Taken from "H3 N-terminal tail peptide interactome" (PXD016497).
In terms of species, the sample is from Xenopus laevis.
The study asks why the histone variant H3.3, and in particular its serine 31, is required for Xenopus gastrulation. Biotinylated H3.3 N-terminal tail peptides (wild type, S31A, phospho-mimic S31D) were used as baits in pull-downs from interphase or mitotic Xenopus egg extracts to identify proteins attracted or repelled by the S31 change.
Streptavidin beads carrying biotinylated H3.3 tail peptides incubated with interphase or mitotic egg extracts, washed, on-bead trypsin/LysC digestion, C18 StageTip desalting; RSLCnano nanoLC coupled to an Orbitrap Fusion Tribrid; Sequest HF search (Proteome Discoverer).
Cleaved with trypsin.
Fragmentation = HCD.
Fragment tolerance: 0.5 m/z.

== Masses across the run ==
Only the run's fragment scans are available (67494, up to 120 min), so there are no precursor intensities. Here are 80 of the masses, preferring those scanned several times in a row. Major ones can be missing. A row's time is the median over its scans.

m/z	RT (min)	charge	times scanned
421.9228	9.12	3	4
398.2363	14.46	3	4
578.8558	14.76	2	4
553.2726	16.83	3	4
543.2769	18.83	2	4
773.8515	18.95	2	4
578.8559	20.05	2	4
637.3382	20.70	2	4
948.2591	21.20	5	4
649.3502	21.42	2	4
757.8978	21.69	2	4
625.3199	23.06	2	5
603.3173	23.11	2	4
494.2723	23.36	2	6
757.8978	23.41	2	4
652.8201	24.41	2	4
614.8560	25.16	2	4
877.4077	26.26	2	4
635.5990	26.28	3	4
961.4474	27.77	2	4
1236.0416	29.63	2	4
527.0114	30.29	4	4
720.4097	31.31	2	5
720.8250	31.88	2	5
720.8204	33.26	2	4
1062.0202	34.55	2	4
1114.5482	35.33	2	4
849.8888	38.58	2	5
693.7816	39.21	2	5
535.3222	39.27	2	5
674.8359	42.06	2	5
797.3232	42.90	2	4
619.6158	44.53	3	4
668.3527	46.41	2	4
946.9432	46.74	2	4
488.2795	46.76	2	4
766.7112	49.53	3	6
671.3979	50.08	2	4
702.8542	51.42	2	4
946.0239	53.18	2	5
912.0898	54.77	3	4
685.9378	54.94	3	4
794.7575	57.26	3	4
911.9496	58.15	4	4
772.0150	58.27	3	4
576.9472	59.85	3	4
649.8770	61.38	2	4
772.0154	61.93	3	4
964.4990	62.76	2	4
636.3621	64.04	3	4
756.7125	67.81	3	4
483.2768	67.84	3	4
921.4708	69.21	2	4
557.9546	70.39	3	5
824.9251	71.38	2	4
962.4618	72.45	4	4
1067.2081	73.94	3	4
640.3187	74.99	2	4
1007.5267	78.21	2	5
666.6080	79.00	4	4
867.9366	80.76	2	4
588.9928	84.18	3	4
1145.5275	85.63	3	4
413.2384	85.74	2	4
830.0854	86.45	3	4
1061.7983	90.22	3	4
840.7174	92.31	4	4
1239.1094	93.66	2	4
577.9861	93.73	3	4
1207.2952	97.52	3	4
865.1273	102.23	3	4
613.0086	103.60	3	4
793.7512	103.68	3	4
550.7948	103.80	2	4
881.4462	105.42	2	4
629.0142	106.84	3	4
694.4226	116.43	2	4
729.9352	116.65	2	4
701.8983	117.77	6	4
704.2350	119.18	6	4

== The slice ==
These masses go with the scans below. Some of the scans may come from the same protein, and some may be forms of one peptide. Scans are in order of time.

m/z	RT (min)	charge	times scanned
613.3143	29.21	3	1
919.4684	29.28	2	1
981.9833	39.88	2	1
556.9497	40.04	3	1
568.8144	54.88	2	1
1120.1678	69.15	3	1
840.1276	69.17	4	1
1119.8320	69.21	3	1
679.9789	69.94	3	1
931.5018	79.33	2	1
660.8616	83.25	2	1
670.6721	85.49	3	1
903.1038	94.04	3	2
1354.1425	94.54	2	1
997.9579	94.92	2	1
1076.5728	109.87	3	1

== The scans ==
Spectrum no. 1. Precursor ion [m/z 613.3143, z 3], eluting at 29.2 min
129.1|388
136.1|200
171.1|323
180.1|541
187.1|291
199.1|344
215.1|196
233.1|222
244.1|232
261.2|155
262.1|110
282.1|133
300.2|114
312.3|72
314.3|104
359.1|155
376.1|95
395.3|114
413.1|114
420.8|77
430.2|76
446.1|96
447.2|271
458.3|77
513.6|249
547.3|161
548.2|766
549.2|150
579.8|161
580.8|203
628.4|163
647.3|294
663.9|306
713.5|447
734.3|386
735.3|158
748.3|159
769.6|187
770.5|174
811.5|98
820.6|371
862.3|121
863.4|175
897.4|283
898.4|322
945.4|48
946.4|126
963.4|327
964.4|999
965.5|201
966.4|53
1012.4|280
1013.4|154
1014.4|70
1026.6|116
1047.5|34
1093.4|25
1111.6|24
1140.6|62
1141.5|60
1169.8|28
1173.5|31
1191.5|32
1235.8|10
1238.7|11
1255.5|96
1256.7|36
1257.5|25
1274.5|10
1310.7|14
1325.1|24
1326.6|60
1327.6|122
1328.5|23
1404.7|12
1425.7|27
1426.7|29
Interpretation: TPTIVADKDYSVTANSR 99%
Peak annotations: y2 = 262.1; y3 = 376.1; y4 = 447.2; y5 = 548.2; y6 = 647.3; y7 = 734.3; y8 = 897.4; y9 = 1012.4; y10 = 1140.6; y11 = 1255.5; y11++ = 628.4; y12 = 1326.6; y12++ = 663.9; y13 = 1425.7; y13++ = 713.5; y14+++ = 513.6; y15++ = 820.6; y15+++ = 547.3; y16+++ = 579.8; b2 = 199.1; b3 = 300.2; b4 = 413.1; b11 = 1191.5; y2-H2O = 244.1; y3-NH3 = 359.1; y4-NH3 = 430.2; y15-H2O++ = 811.5; b3-H2O = 282.1; b4-H2O = 395.3; b11-H2O = 1173.5; a2 = 171.1; immonium Y = 136.1; y5 M+1 = 549.2; y7 M+1 = 735.3; y9 M+1 = 1013.4; y13 M+1 = 1426.7

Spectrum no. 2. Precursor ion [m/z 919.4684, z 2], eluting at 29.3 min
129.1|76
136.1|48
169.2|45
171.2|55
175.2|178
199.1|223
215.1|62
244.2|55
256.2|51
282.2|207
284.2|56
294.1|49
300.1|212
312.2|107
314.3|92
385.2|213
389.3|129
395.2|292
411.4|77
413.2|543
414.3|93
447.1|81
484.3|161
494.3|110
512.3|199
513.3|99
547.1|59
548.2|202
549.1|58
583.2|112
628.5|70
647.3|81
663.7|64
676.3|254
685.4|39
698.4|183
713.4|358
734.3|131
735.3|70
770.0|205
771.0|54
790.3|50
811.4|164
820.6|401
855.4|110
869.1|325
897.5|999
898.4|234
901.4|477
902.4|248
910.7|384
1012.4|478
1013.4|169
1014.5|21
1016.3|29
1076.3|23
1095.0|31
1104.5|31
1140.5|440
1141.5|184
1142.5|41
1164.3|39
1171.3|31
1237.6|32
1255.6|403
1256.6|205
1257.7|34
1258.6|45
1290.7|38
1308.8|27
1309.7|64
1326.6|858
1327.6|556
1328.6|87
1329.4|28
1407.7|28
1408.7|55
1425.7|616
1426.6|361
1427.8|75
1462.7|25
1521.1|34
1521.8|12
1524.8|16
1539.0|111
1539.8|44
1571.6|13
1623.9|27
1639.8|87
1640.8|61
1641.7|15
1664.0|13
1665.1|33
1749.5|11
Same neutral mass as scan 1, at another charge and at about the same time. Recurring here: that scan's y10, y11, y11++, y12, y12++, y13, y13++ and y15++.
Interpretation: TPTIVADKDYSVTANSR 99%
Peak annotations: y1 = 175.2; y4 = 447.1; y5 = 548.2; y6 = 647.3; y7 = 734.3; y8 = 897.5; y9 = 1012.4; y10 = 1140.5; y11 = 1255.6; y11++ = 628.5; y12 = 1326.6; y12++ = 663.7; y13 = 1425.7; y13++ = 713.4; y14++ = 770.0; y15 = 1639.8; y15++ = 820.6; y16++ = 869.1; b2 = 199.1; b3 = 300.1; b4 = 413.2; b5 = 512.3; b6 = 583.2; b7 = 698.4; b10 = 1104.5; b12 = 1290.7; b14 = 1462.7; y2-H2O = 244.2; y11-H2O = 1237.6; y12-NH3 = 1309.7; y13-H2O = 1407.7; y13-NH3 = 1408.7; y14-NH3 = 1521.8; y15-H2O++ = 811.4; b3-H2O = 282.2; b4-H2O = 395.2; b5-H2O = 494.3; a2 = 171.2; a4 = 385.2; a5 = 484.3; parent-H2O++ = 910.7; immonium Y = 136.1; b4 M+1 = 414.3; y5 M+1 = 549.1; y7 M+1 = 735.3; y8 M+1 = 898.4; y9 M+1 = 1013.4; y10 M+1 = 1141.5; y11 M+1 = 1256.6; y12 M+1 = 1327.6; y13 M+1 = 1426.6; y15 M+1 = 1640.8

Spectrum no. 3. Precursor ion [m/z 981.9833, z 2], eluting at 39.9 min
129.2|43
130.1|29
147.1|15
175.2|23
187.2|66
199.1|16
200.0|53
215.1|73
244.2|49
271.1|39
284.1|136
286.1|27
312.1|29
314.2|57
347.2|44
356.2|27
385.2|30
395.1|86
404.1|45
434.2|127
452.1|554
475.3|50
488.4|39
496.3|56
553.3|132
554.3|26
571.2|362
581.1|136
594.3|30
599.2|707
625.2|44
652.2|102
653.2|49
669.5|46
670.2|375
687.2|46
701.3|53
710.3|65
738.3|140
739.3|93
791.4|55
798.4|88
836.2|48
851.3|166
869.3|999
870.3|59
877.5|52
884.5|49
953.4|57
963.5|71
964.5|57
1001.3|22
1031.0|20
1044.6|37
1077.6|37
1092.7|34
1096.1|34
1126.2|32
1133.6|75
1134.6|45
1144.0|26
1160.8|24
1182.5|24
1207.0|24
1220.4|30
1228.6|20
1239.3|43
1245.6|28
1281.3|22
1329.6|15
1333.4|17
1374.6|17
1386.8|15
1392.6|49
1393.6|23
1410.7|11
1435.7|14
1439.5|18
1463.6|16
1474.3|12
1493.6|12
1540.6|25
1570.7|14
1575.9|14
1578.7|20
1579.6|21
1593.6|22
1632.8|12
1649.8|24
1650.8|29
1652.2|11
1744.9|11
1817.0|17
Interpretation: TIVADAMQGQASHTELYK 99%
Peak annotations: y1 = 147.1; y7 = 877.5; y10 = 1133.6; y12 = 1392.6; y14 = 1578.7; y15 = 1649.8; b2 = 215.1; b3 = 314.2; b4 = 385.2; b6 = 571.2; b15 = 1540.6; y1-H2O = 129.2; b6-H2O = 553.3; b9-H2O = 869.3; a2 = 187.2; a3 = 286.1; b6-H2O M+1 = 554.3; y10 M+1 = 1134.6; y14 M+1 = 1579.6; y15 M+1 = 1650.8

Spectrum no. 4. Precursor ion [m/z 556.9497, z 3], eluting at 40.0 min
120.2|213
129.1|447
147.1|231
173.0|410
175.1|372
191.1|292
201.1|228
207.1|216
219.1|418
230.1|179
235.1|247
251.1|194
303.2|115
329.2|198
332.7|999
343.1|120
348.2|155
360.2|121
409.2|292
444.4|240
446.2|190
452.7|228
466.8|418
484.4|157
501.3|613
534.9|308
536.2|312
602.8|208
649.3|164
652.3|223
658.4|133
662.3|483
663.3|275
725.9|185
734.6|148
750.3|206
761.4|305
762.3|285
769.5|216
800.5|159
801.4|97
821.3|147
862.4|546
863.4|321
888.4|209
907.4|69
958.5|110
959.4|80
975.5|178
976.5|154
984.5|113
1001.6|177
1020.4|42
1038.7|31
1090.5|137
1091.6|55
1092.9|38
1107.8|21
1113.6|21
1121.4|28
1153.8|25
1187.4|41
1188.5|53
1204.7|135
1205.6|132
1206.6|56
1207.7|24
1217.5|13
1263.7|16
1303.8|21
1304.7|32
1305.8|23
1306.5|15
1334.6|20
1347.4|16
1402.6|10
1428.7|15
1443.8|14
Interpretation: MSFVNDLTVTSNGRK 99%
Peak annotations: y1 = 147.1; y2 = 303.2; y3 = 360.2; y6 = 662.3; y7 = 761.4; y8 = 862.4; y9 = 975.5; y11 = 1204.7; y11++ = 602.8; y12 = 1303.8; y12++ = 652.3; y13++ = 725.9; y13+++ = 484.4; y14++ = 769.5; b2 = 219.1; y1-H2O = 129.1; y3-NH3 = 343.1; y9-NH3 = 958.5; b2-H2O = 201.1; a2 = 191.1; y10 or b10-H2O = 1090.5; immonium F = 120.2; y6 M+1 = 663.3; y8 M+1 = 863.4; y9-NH3 M+1 = 959.4

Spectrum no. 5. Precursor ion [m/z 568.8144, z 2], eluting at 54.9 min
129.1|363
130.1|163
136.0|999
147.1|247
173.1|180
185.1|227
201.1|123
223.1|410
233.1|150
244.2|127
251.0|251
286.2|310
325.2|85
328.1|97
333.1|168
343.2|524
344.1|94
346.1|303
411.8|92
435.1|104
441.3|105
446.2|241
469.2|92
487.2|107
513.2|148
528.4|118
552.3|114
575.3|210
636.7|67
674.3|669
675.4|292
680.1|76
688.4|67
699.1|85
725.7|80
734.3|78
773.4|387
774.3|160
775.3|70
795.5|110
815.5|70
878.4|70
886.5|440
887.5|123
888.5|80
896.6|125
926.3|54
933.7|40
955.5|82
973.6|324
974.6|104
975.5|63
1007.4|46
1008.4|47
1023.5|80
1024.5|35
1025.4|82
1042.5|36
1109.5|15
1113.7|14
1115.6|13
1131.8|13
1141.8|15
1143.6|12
Interpretation: YSLVVELGEK 99%
Peak annotations: y1 = 147.1; y3 = 333.1; y4 = 446.2; y5 = 575.3; y6 = 674.3; y7 = 773.4; y8 = 886.5; y9 = 973.6; y9++ = 487.2; b2 = 251.0; y1-H2O = 129.1; y9-H2O = 955.5; b2-H2O = 233.1; b3-H2O = 346.1; a2 = 223.1; y6 M+1 = 675.4; y7 M+1 = 774.3; y8 M+1 = 887.5; y9 M+1 = 974.6

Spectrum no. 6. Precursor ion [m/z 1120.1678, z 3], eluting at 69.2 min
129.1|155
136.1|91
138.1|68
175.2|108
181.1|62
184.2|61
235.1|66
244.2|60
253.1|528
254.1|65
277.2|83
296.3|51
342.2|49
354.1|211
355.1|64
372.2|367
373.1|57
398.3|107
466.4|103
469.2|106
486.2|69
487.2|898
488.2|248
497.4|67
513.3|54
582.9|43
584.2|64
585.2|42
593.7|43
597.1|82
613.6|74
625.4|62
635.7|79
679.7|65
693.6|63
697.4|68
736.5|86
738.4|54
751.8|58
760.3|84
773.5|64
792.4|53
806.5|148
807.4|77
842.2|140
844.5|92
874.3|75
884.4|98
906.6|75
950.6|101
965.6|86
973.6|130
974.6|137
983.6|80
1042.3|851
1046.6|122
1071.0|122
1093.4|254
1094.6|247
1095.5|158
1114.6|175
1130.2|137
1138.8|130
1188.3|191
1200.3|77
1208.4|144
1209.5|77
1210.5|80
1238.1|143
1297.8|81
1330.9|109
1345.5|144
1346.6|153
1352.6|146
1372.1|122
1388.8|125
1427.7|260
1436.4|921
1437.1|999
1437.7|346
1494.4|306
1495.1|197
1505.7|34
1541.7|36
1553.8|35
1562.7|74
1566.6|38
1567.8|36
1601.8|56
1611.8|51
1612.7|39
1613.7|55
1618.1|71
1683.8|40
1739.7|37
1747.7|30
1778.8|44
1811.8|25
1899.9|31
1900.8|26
Interpretation: unknown

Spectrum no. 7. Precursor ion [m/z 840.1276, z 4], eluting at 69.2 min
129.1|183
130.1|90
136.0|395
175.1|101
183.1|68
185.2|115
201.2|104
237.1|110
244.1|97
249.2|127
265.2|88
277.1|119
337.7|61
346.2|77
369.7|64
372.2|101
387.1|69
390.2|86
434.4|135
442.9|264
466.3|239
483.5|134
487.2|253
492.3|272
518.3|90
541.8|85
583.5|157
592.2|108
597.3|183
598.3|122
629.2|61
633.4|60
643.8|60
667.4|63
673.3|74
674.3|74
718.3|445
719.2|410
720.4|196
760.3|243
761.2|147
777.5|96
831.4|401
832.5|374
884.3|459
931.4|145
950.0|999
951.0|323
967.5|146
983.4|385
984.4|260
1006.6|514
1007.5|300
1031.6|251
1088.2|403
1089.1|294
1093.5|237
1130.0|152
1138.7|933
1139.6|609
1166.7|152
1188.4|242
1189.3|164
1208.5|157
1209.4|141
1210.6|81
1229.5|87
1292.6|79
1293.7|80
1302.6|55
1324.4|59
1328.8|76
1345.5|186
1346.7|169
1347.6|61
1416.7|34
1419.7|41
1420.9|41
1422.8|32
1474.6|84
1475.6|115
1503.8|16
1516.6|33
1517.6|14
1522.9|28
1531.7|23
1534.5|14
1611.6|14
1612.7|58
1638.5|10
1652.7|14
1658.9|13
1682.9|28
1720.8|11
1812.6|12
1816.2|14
Interpretation: SFHDPNGEVVTYISEAHEHDGYLYMGSFR 99%
Peak annotations: y1 = 175.1; y4 = 466.3; y5 = 597.3; y6 = 760.3; y9 = 1093.5; y10 = 1208.5; y11 = 1345.5; y11++ = 673.3; y12 = 1474.6; y13 = 1611.6; y14 = 1682.9; y16++ = 950.0; y17++ = 1006.6; y18++ = 1088.2; y19++ = 1138.7; y20++ = 1188.4; b3 = 372.2; b4 = 487.2; b4++ = 244.1; b8 = 884.3; b8++ = 442.9; b9 = 983.4; b9++ = 492.3; b10++ = 541.8; b11++ = 592.2; b26++ = 1475.6; y19-NH3++ or y19-H2O++ = 1130.0; immonium Y = 136.0; y6 M+1 = 761.2; b9 M+1 = 984.4; y10 M+1 = 1209.4

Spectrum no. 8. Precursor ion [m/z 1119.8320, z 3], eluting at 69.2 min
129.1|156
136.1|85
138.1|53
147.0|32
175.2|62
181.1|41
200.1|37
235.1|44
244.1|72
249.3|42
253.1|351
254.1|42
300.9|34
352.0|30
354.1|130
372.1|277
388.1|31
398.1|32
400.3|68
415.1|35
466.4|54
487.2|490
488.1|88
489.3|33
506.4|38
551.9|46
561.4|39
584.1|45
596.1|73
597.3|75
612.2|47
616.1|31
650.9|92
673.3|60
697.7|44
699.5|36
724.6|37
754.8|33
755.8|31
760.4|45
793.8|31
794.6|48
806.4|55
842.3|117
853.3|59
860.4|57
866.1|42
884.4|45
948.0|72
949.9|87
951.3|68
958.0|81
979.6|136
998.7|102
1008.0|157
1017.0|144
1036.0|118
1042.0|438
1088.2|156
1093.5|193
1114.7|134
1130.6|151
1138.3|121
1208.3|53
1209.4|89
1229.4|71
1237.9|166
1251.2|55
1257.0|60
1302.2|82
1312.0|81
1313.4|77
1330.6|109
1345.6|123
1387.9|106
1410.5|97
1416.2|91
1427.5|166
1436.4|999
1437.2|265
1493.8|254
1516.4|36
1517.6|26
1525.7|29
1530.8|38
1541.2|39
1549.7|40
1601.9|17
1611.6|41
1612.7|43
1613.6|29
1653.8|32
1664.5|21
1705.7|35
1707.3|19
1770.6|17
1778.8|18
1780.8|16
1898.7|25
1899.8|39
Same neutral mass as scan 7, in a different charge state and at about the same time. The peaks in common include that scan's y6, y9, y11, y11++, y13, y16++, y18++ and y19++.
Interpretation: SFHDPNGEVVTYISEAHEHDGYLYMGSFR 99%
Peak annotations: y1 = 175.2; y5 = 597.3; y6 = 760.4; y9 = 1093.5; y11 = 1345.6; y11++ = 673.3; y13 = 1611.6; y13++ = 806.4; y14++ = 842.3; y16 = 1898.7; y16++ = 949.9; y18++ = 1088.2; y19++ = 1138.3; y21++ = 1237.9; y22++ = 1302.2; y23++ = 1330.6; y24++ = 1387.9; y25++ = 1436.4; y25+++ = 958.0; y26++ = 1493.8; y27+++ = 1042.0; b2 = 235.1; b3 = 372.1; b4 = 487.2; b4++ = 244.1; b5 = 584.1; b8 = 884.4; b3-H2O = 354.1; immonium Y = 136.1; b4 M+1 = 488.1; y13 M+1 = 1612.7

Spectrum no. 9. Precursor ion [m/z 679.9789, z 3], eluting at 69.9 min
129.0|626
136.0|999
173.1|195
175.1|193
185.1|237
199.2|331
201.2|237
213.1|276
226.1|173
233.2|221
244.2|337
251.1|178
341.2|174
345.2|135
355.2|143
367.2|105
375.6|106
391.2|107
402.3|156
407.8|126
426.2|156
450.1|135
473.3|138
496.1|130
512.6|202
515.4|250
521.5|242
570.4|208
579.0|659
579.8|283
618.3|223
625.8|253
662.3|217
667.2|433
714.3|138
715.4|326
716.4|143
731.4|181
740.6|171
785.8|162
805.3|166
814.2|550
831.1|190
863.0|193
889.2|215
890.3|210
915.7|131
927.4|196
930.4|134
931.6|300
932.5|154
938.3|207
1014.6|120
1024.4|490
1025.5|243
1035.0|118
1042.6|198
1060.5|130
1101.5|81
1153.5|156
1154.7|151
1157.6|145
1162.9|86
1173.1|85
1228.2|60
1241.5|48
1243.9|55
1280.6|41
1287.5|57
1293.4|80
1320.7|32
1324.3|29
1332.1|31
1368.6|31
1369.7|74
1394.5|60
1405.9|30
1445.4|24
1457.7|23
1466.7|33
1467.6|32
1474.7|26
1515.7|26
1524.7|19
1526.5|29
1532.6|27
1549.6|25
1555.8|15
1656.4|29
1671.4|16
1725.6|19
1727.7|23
Interpretation: YPDMYSKEPLFNCFQR 99%
Peak annotations: y1 = 175.1; y3 = 450.1; y5 = 667.2; y6 = 814.2; y6++ = 407.8; y7 = 927.4; y8 = 1024.4; y8++ = 512.6; y9 = 1153.5; y11 = 1368.6; y14++ = 889.2; y15++ = 938.3; y15+++ = 625.8; b13-H2O++ = 785.8; a2 = 233.2; immonium Y = 136.0; y8 M+1 = 1025.5

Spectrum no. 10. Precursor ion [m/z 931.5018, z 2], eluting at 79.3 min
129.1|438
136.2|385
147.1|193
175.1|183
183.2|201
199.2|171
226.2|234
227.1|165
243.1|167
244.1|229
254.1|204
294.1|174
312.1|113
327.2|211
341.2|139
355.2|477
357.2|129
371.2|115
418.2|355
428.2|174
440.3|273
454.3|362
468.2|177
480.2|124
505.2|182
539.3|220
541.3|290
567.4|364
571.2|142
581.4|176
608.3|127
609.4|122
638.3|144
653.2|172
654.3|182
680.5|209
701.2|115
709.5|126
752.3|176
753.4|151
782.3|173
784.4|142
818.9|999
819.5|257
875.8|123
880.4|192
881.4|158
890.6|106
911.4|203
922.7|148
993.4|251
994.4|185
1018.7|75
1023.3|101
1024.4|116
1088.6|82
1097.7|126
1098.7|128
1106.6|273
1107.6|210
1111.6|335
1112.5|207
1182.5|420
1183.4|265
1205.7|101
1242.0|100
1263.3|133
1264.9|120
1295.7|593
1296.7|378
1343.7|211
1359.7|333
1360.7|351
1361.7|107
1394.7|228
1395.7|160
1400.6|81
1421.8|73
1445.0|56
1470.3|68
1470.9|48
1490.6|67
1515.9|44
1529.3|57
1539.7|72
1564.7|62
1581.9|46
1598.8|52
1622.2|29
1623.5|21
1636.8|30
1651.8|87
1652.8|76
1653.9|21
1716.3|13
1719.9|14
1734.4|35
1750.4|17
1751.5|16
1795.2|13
Interpretation: LPSGLVIASIENYSPSSK 99%
Peak annotations: y1 = 147.1; y4 = 418.2; y5 = 505.2; y7 = 782.3; y8 = 911.4; y9 = 1024.4; y10 = 1111.6; y11 = 1182.5; y12 = 1295.7; y13 = 1394.7; y15 = 1564.7; y16 = 1651.8; b4 = 355.2; b5 = 468.2; b6 = 567.4; b7 = 680.5; y1-H2O = 129.1; a2 = 183.2; a4 = 327.2; a5 = 440.3; a6 = 539.3; parent-H2O++ = 922.7; immonium Y = 136.2; y10 M+1 = 1112.5; y11 M+1 = 1183.4; y12 M+1 = 1296.7; y13 M+1 = 1395.7; y16 M+1 = 1652.8

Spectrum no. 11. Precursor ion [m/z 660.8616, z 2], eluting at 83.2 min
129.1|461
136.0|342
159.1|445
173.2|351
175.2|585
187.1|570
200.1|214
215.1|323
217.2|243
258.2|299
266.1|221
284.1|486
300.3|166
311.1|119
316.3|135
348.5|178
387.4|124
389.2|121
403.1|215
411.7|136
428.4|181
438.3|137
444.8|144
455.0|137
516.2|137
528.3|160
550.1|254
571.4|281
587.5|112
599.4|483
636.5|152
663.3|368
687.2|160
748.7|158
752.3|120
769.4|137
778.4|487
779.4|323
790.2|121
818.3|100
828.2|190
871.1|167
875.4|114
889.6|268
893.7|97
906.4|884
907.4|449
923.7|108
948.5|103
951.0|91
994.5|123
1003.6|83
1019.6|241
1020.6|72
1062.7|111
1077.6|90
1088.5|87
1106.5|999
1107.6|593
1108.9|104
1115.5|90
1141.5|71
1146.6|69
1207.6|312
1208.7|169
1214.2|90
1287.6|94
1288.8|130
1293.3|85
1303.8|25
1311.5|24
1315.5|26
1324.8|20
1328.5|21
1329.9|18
Interpretation: ITSIQDLFLDR 99%
Peak annotations: y1 = 175.2; y3 = 403.1; y5 = 663.3; y6 = 778.4; y7 = 906.4; y8 = 1019.6; y9 = 1106.5; y10 = 1207.6; b2 = 215.1; b10 = 1146.6; b3-H2O = 284.1; a2 = 187.1; a9 = 1003.6; y7 M+1 = 907.4; y8 M+1 = 1020.6; y9 M+1 = 1107.6; y10 M+1 = 1208.7

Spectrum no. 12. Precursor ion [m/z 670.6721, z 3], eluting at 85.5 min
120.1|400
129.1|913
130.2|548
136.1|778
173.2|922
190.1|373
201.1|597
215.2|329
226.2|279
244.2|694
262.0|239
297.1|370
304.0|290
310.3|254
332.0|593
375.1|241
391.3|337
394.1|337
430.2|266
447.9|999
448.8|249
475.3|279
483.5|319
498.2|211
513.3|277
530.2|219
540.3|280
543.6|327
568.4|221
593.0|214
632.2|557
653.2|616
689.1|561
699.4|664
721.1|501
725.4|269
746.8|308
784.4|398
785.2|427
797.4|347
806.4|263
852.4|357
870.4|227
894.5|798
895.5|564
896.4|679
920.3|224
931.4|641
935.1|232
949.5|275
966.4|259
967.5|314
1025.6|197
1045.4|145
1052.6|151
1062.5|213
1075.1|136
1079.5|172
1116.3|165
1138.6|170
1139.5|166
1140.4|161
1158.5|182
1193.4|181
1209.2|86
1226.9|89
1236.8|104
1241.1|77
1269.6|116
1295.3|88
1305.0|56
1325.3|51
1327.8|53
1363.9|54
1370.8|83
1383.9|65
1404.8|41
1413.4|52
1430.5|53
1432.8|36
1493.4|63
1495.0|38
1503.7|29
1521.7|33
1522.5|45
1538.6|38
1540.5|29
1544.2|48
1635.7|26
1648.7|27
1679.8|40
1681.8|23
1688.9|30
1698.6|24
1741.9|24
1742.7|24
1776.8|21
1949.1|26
Interpretation: KPAPQMAQNIFMDFFPK 99%
Peak annotations: y2 = 244.2; y3 = 391.3; y6 = 784.4; y7 = 931.4; y9 = 1158.5; b3 = 297.1; b4 = 394.1; b8 = 852.4; b9 = 966.4; b9++ = 483.5; b10 = 1079.5; b10++ = 540.3; y1-H2O = 129.1; b10-NH3 = 1062.5; b2 or y2-H2O = 226.2; y5 or b6 = 653.2; immonium F = 120.1

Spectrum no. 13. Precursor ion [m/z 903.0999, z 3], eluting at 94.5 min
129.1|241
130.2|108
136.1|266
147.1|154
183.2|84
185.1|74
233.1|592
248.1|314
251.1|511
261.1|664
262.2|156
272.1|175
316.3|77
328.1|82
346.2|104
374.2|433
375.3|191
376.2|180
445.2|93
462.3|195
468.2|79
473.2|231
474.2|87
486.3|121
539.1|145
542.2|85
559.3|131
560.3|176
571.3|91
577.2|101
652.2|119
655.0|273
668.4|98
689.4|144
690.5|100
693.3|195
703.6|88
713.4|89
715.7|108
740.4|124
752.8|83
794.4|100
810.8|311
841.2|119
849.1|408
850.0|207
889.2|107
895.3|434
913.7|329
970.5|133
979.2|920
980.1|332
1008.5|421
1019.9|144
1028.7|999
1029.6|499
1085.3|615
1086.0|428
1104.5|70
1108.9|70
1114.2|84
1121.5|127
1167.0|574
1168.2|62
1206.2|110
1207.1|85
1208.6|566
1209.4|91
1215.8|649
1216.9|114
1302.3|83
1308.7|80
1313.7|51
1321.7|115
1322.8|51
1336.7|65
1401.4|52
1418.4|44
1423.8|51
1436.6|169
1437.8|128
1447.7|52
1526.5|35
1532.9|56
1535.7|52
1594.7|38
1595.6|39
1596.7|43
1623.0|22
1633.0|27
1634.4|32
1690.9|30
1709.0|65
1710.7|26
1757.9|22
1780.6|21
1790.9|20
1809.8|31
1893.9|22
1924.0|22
Interpretation: DYPYLVMEGTDDGRLLEYDTLTK 99%
Peak annotations: y1 = 147.1; y2 = 248.1; y4 = 462.3; y5 = 577.2; y6 = 740.4; y11 = 1308.7; y11++ = 655.0; y12 = 1423.8; y15++ = 849.1; y16++ = 913.7; y17++ = 979.2; y18++ = 1028.7; y19++ = 1085.3; y20++ = 1167.0; y21+++ = 810.8; b4 = 539.1; b5 = 652.2; y1-H2O = 129.1; y4-NH3 = 445.2; y5-H2O = 559.3; y12-H2O++ = 703.6; y21-H2O++ = 1206.2; b2-H2O = 261.1; b14-H2O = 1594.7; a2 = 251.1; immonium Y = 136.1

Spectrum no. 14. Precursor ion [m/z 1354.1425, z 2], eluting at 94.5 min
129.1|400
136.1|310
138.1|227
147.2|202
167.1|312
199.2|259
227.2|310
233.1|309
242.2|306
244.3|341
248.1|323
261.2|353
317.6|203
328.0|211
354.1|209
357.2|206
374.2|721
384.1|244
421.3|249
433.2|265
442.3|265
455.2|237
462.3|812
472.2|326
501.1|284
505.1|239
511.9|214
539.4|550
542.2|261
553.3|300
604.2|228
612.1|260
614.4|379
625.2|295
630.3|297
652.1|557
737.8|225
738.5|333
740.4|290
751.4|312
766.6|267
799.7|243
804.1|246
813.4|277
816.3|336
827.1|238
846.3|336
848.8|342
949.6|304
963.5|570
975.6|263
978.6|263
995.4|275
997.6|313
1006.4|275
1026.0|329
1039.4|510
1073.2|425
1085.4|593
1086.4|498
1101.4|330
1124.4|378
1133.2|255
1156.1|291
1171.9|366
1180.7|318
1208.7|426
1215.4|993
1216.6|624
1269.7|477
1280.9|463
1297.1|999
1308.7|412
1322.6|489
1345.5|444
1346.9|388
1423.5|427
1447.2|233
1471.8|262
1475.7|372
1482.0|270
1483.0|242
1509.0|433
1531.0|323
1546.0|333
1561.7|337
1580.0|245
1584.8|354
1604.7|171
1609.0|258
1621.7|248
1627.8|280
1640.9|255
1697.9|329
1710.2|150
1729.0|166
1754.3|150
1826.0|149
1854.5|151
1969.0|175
Same neutral mass as scan 13, at another charge and at about the same time. Recurring here: that scan's y1, y2, y4, y6, y11, y12, y15++ and y19++.
Interpretation: DYPYLVMEGTDDGRLLEYDTLTK 99%
Peak annotations: y1 = 147.2; y2 = 248.1; y4 = 462.3; y6 = 740.4; y11 = 1308.7; y12 = 1423.5; y15++ = 848.8; y16 = 1826.0; y19++ = 1085.4; y21++ = 1215.4; b4 = 539.4; b5 = 652.1; b6 = 751.4; y1-H2O = 129.1; y14-H2O = 1621.7; b2-H2O = 261.2; parent-H2O++ = 1345.5; immonium Y = 136.1

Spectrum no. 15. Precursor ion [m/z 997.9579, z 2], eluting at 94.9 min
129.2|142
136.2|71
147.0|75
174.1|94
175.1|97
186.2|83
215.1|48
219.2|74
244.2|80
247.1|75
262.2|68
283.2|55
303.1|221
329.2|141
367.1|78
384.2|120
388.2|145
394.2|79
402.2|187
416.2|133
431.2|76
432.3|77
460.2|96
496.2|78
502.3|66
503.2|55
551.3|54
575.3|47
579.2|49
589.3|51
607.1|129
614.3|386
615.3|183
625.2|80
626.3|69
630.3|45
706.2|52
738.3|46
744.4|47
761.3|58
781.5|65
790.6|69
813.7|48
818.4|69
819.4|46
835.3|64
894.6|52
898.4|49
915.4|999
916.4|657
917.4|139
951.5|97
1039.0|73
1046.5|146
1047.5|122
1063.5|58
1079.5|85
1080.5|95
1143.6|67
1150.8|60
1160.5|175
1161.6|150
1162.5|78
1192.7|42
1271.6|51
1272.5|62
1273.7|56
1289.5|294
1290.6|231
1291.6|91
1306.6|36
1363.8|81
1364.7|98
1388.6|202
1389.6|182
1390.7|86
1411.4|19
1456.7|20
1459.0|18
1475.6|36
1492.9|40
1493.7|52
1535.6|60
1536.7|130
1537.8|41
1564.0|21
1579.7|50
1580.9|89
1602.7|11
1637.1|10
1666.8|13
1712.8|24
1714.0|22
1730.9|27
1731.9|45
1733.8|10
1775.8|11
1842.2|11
Interpretation: GGVDMFVENMPGFPDNIR 99%
Peak annotations: y1 = 175.1; y3 = 402.2; y5 = 614.3; y6 = 761.3; y7 = 818.4; y8 = 915.4; y9 = 1046.5; y10 = 1160.5; y11 = 1289.5; y12 = 1388.6; y13 = 1535.6; y14 = 1666.8; b4 = 329.2; b5 = 460.2; b6 = 607.1; b7 = 706.2; b8 = 835.3; b10 = 1080.5; y3-H2O = 384.2; y6-NH3 = 744.4; y8-NH3 = 898.4; y11-H2O = 1271.6; y11-NH3 = 1272.5; b6-H2O = 589.3; b10-NH3 = 1063.5; a3 = 186.2; a5 = 432.3; a6 = 579.2; y5 M+1 = 615.3; y7 M+1 = 819.4; y8 M+1 = 916.4; y9 M+1 = 1047.5; y10 M+1 = 1161.6; y11-NH3 M+1 = 1273.7; y11 M+1 = 1290.6; y12 M+1 = 1389.6

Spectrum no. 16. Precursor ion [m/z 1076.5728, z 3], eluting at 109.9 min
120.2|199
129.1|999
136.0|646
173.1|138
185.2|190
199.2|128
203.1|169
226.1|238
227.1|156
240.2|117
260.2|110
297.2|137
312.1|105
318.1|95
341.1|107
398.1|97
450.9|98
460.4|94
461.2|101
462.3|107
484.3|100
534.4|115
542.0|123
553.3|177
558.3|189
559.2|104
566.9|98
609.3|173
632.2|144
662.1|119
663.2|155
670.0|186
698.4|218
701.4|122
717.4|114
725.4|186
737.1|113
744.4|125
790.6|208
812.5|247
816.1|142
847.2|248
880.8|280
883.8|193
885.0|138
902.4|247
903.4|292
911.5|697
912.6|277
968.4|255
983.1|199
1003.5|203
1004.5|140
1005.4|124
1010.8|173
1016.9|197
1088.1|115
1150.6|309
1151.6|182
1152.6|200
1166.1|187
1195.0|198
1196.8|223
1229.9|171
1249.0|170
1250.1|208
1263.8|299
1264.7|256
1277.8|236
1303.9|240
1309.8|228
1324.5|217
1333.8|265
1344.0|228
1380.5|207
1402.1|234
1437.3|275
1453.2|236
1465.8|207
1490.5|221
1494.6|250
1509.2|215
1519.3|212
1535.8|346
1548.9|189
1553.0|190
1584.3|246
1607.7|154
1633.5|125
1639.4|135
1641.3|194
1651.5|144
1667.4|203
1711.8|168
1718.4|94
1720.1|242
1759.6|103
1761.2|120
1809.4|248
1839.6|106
Interpretation: RLNEGELVGPESLANIGDVLFTGTADGQILK picked at isotope +1 98%
Peak annotations: y2 = 260.2; y5 = 558.3; y7 = 744.4; y9 = 902.4; y10 = 1003.5; y11 = 1150.6; y12 = 1263.8; y30++ = 1535.8; b2++ = 136.0; b7 = 812.5; b8 = 911.5; b9 = 968.4; b14 = 1465.8; b15++ = 790.6; b16++ = 847.2; b25++ = 1277.8; y4-NH3 = 484.3; b5-NH3 = 553.3; a1 or y1-H2O = 129.1; immonium F = 120.2; b8 M+1 = 912.6; y10 M+1 = 1004.5; y11 M+1 = 1151.6

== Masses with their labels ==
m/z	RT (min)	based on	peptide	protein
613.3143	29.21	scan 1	TPTIVADKDYSVTANSR	ldhb (or a close relative)
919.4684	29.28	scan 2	TPTIVADKDYSVTANSR	ldhb (or a close relative)
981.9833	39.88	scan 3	TIVADAMQGQASHTELYK	E3 ubiquitin-protein ligase RNF213 isoform X1 (A0A8J1LJB5)
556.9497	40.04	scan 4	MSFVNDLTVTSNGRK	apmap.L
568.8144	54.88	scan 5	YSLVVELGEK	apmap.L
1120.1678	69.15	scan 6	unknown	-
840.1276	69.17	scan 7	SFHDPNGEVVTYISEAHEHDGYLYMGSFR	apmap.L
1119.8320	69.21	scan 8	SFHDPNGEVVTYISEAHEHDGYLYMGSFR	apmap.L
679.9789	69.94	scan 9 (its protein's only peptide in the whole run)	YPDMYSKEPLFNCFQR	Glutathione S-transferase 3, mitochondrial (A2VDB8) (rests on one peptide)
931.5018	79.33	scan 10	LPSGLVIASIENYSPSSK	Cytochrome b-c1 complex subunit 2, mitochondrial (A0A974H1R4)
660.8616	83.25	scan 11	ITSIQDLFLDR	E3 ubiquitin-protein ligase RNF213 isoform X1 (A0A8J1LJB5)
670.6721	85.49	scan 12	KPAPQMAQNIFMDFFPK	E3 ubiquitin-protein ligase RNF213 isoform X1 (A0A8J1LJB5)
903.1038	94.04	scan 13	DYPYLVMEGTDDGRLLEYDTLTK	apmap.L
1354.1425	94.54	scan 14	DYPYLVMEGTDDGRLLEYDTLTK	apmap.L
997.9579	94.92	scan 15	GGVDMFVENMPGFPDNIR	apmap.L
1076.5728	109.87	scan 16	RLNEGELVGPESLANIGDVLFTGTADGQILK picked at isotope +1	apmap.L

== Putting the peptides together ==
- Scans 3, 11 and 12: 3 peptides of E3 ubiquitin-protein ligase RNF213 isoform X1 (LOC108699444, A0A8J1LJB5). These scans cover residues 2294-2310, 2898-2908 and 2953-2970 of its 5243 residues.
- Scans 4, 5, 7, 8, 13, 14, 15 and 16: 6 peptides of Adipocyte plasma membrane-associated protein (apmap.L, A0A1L8G7U4). These scans cover residues 94-124, 198-212, 226-248, 293-310, 362-371 and 377-405 of its 417 residues.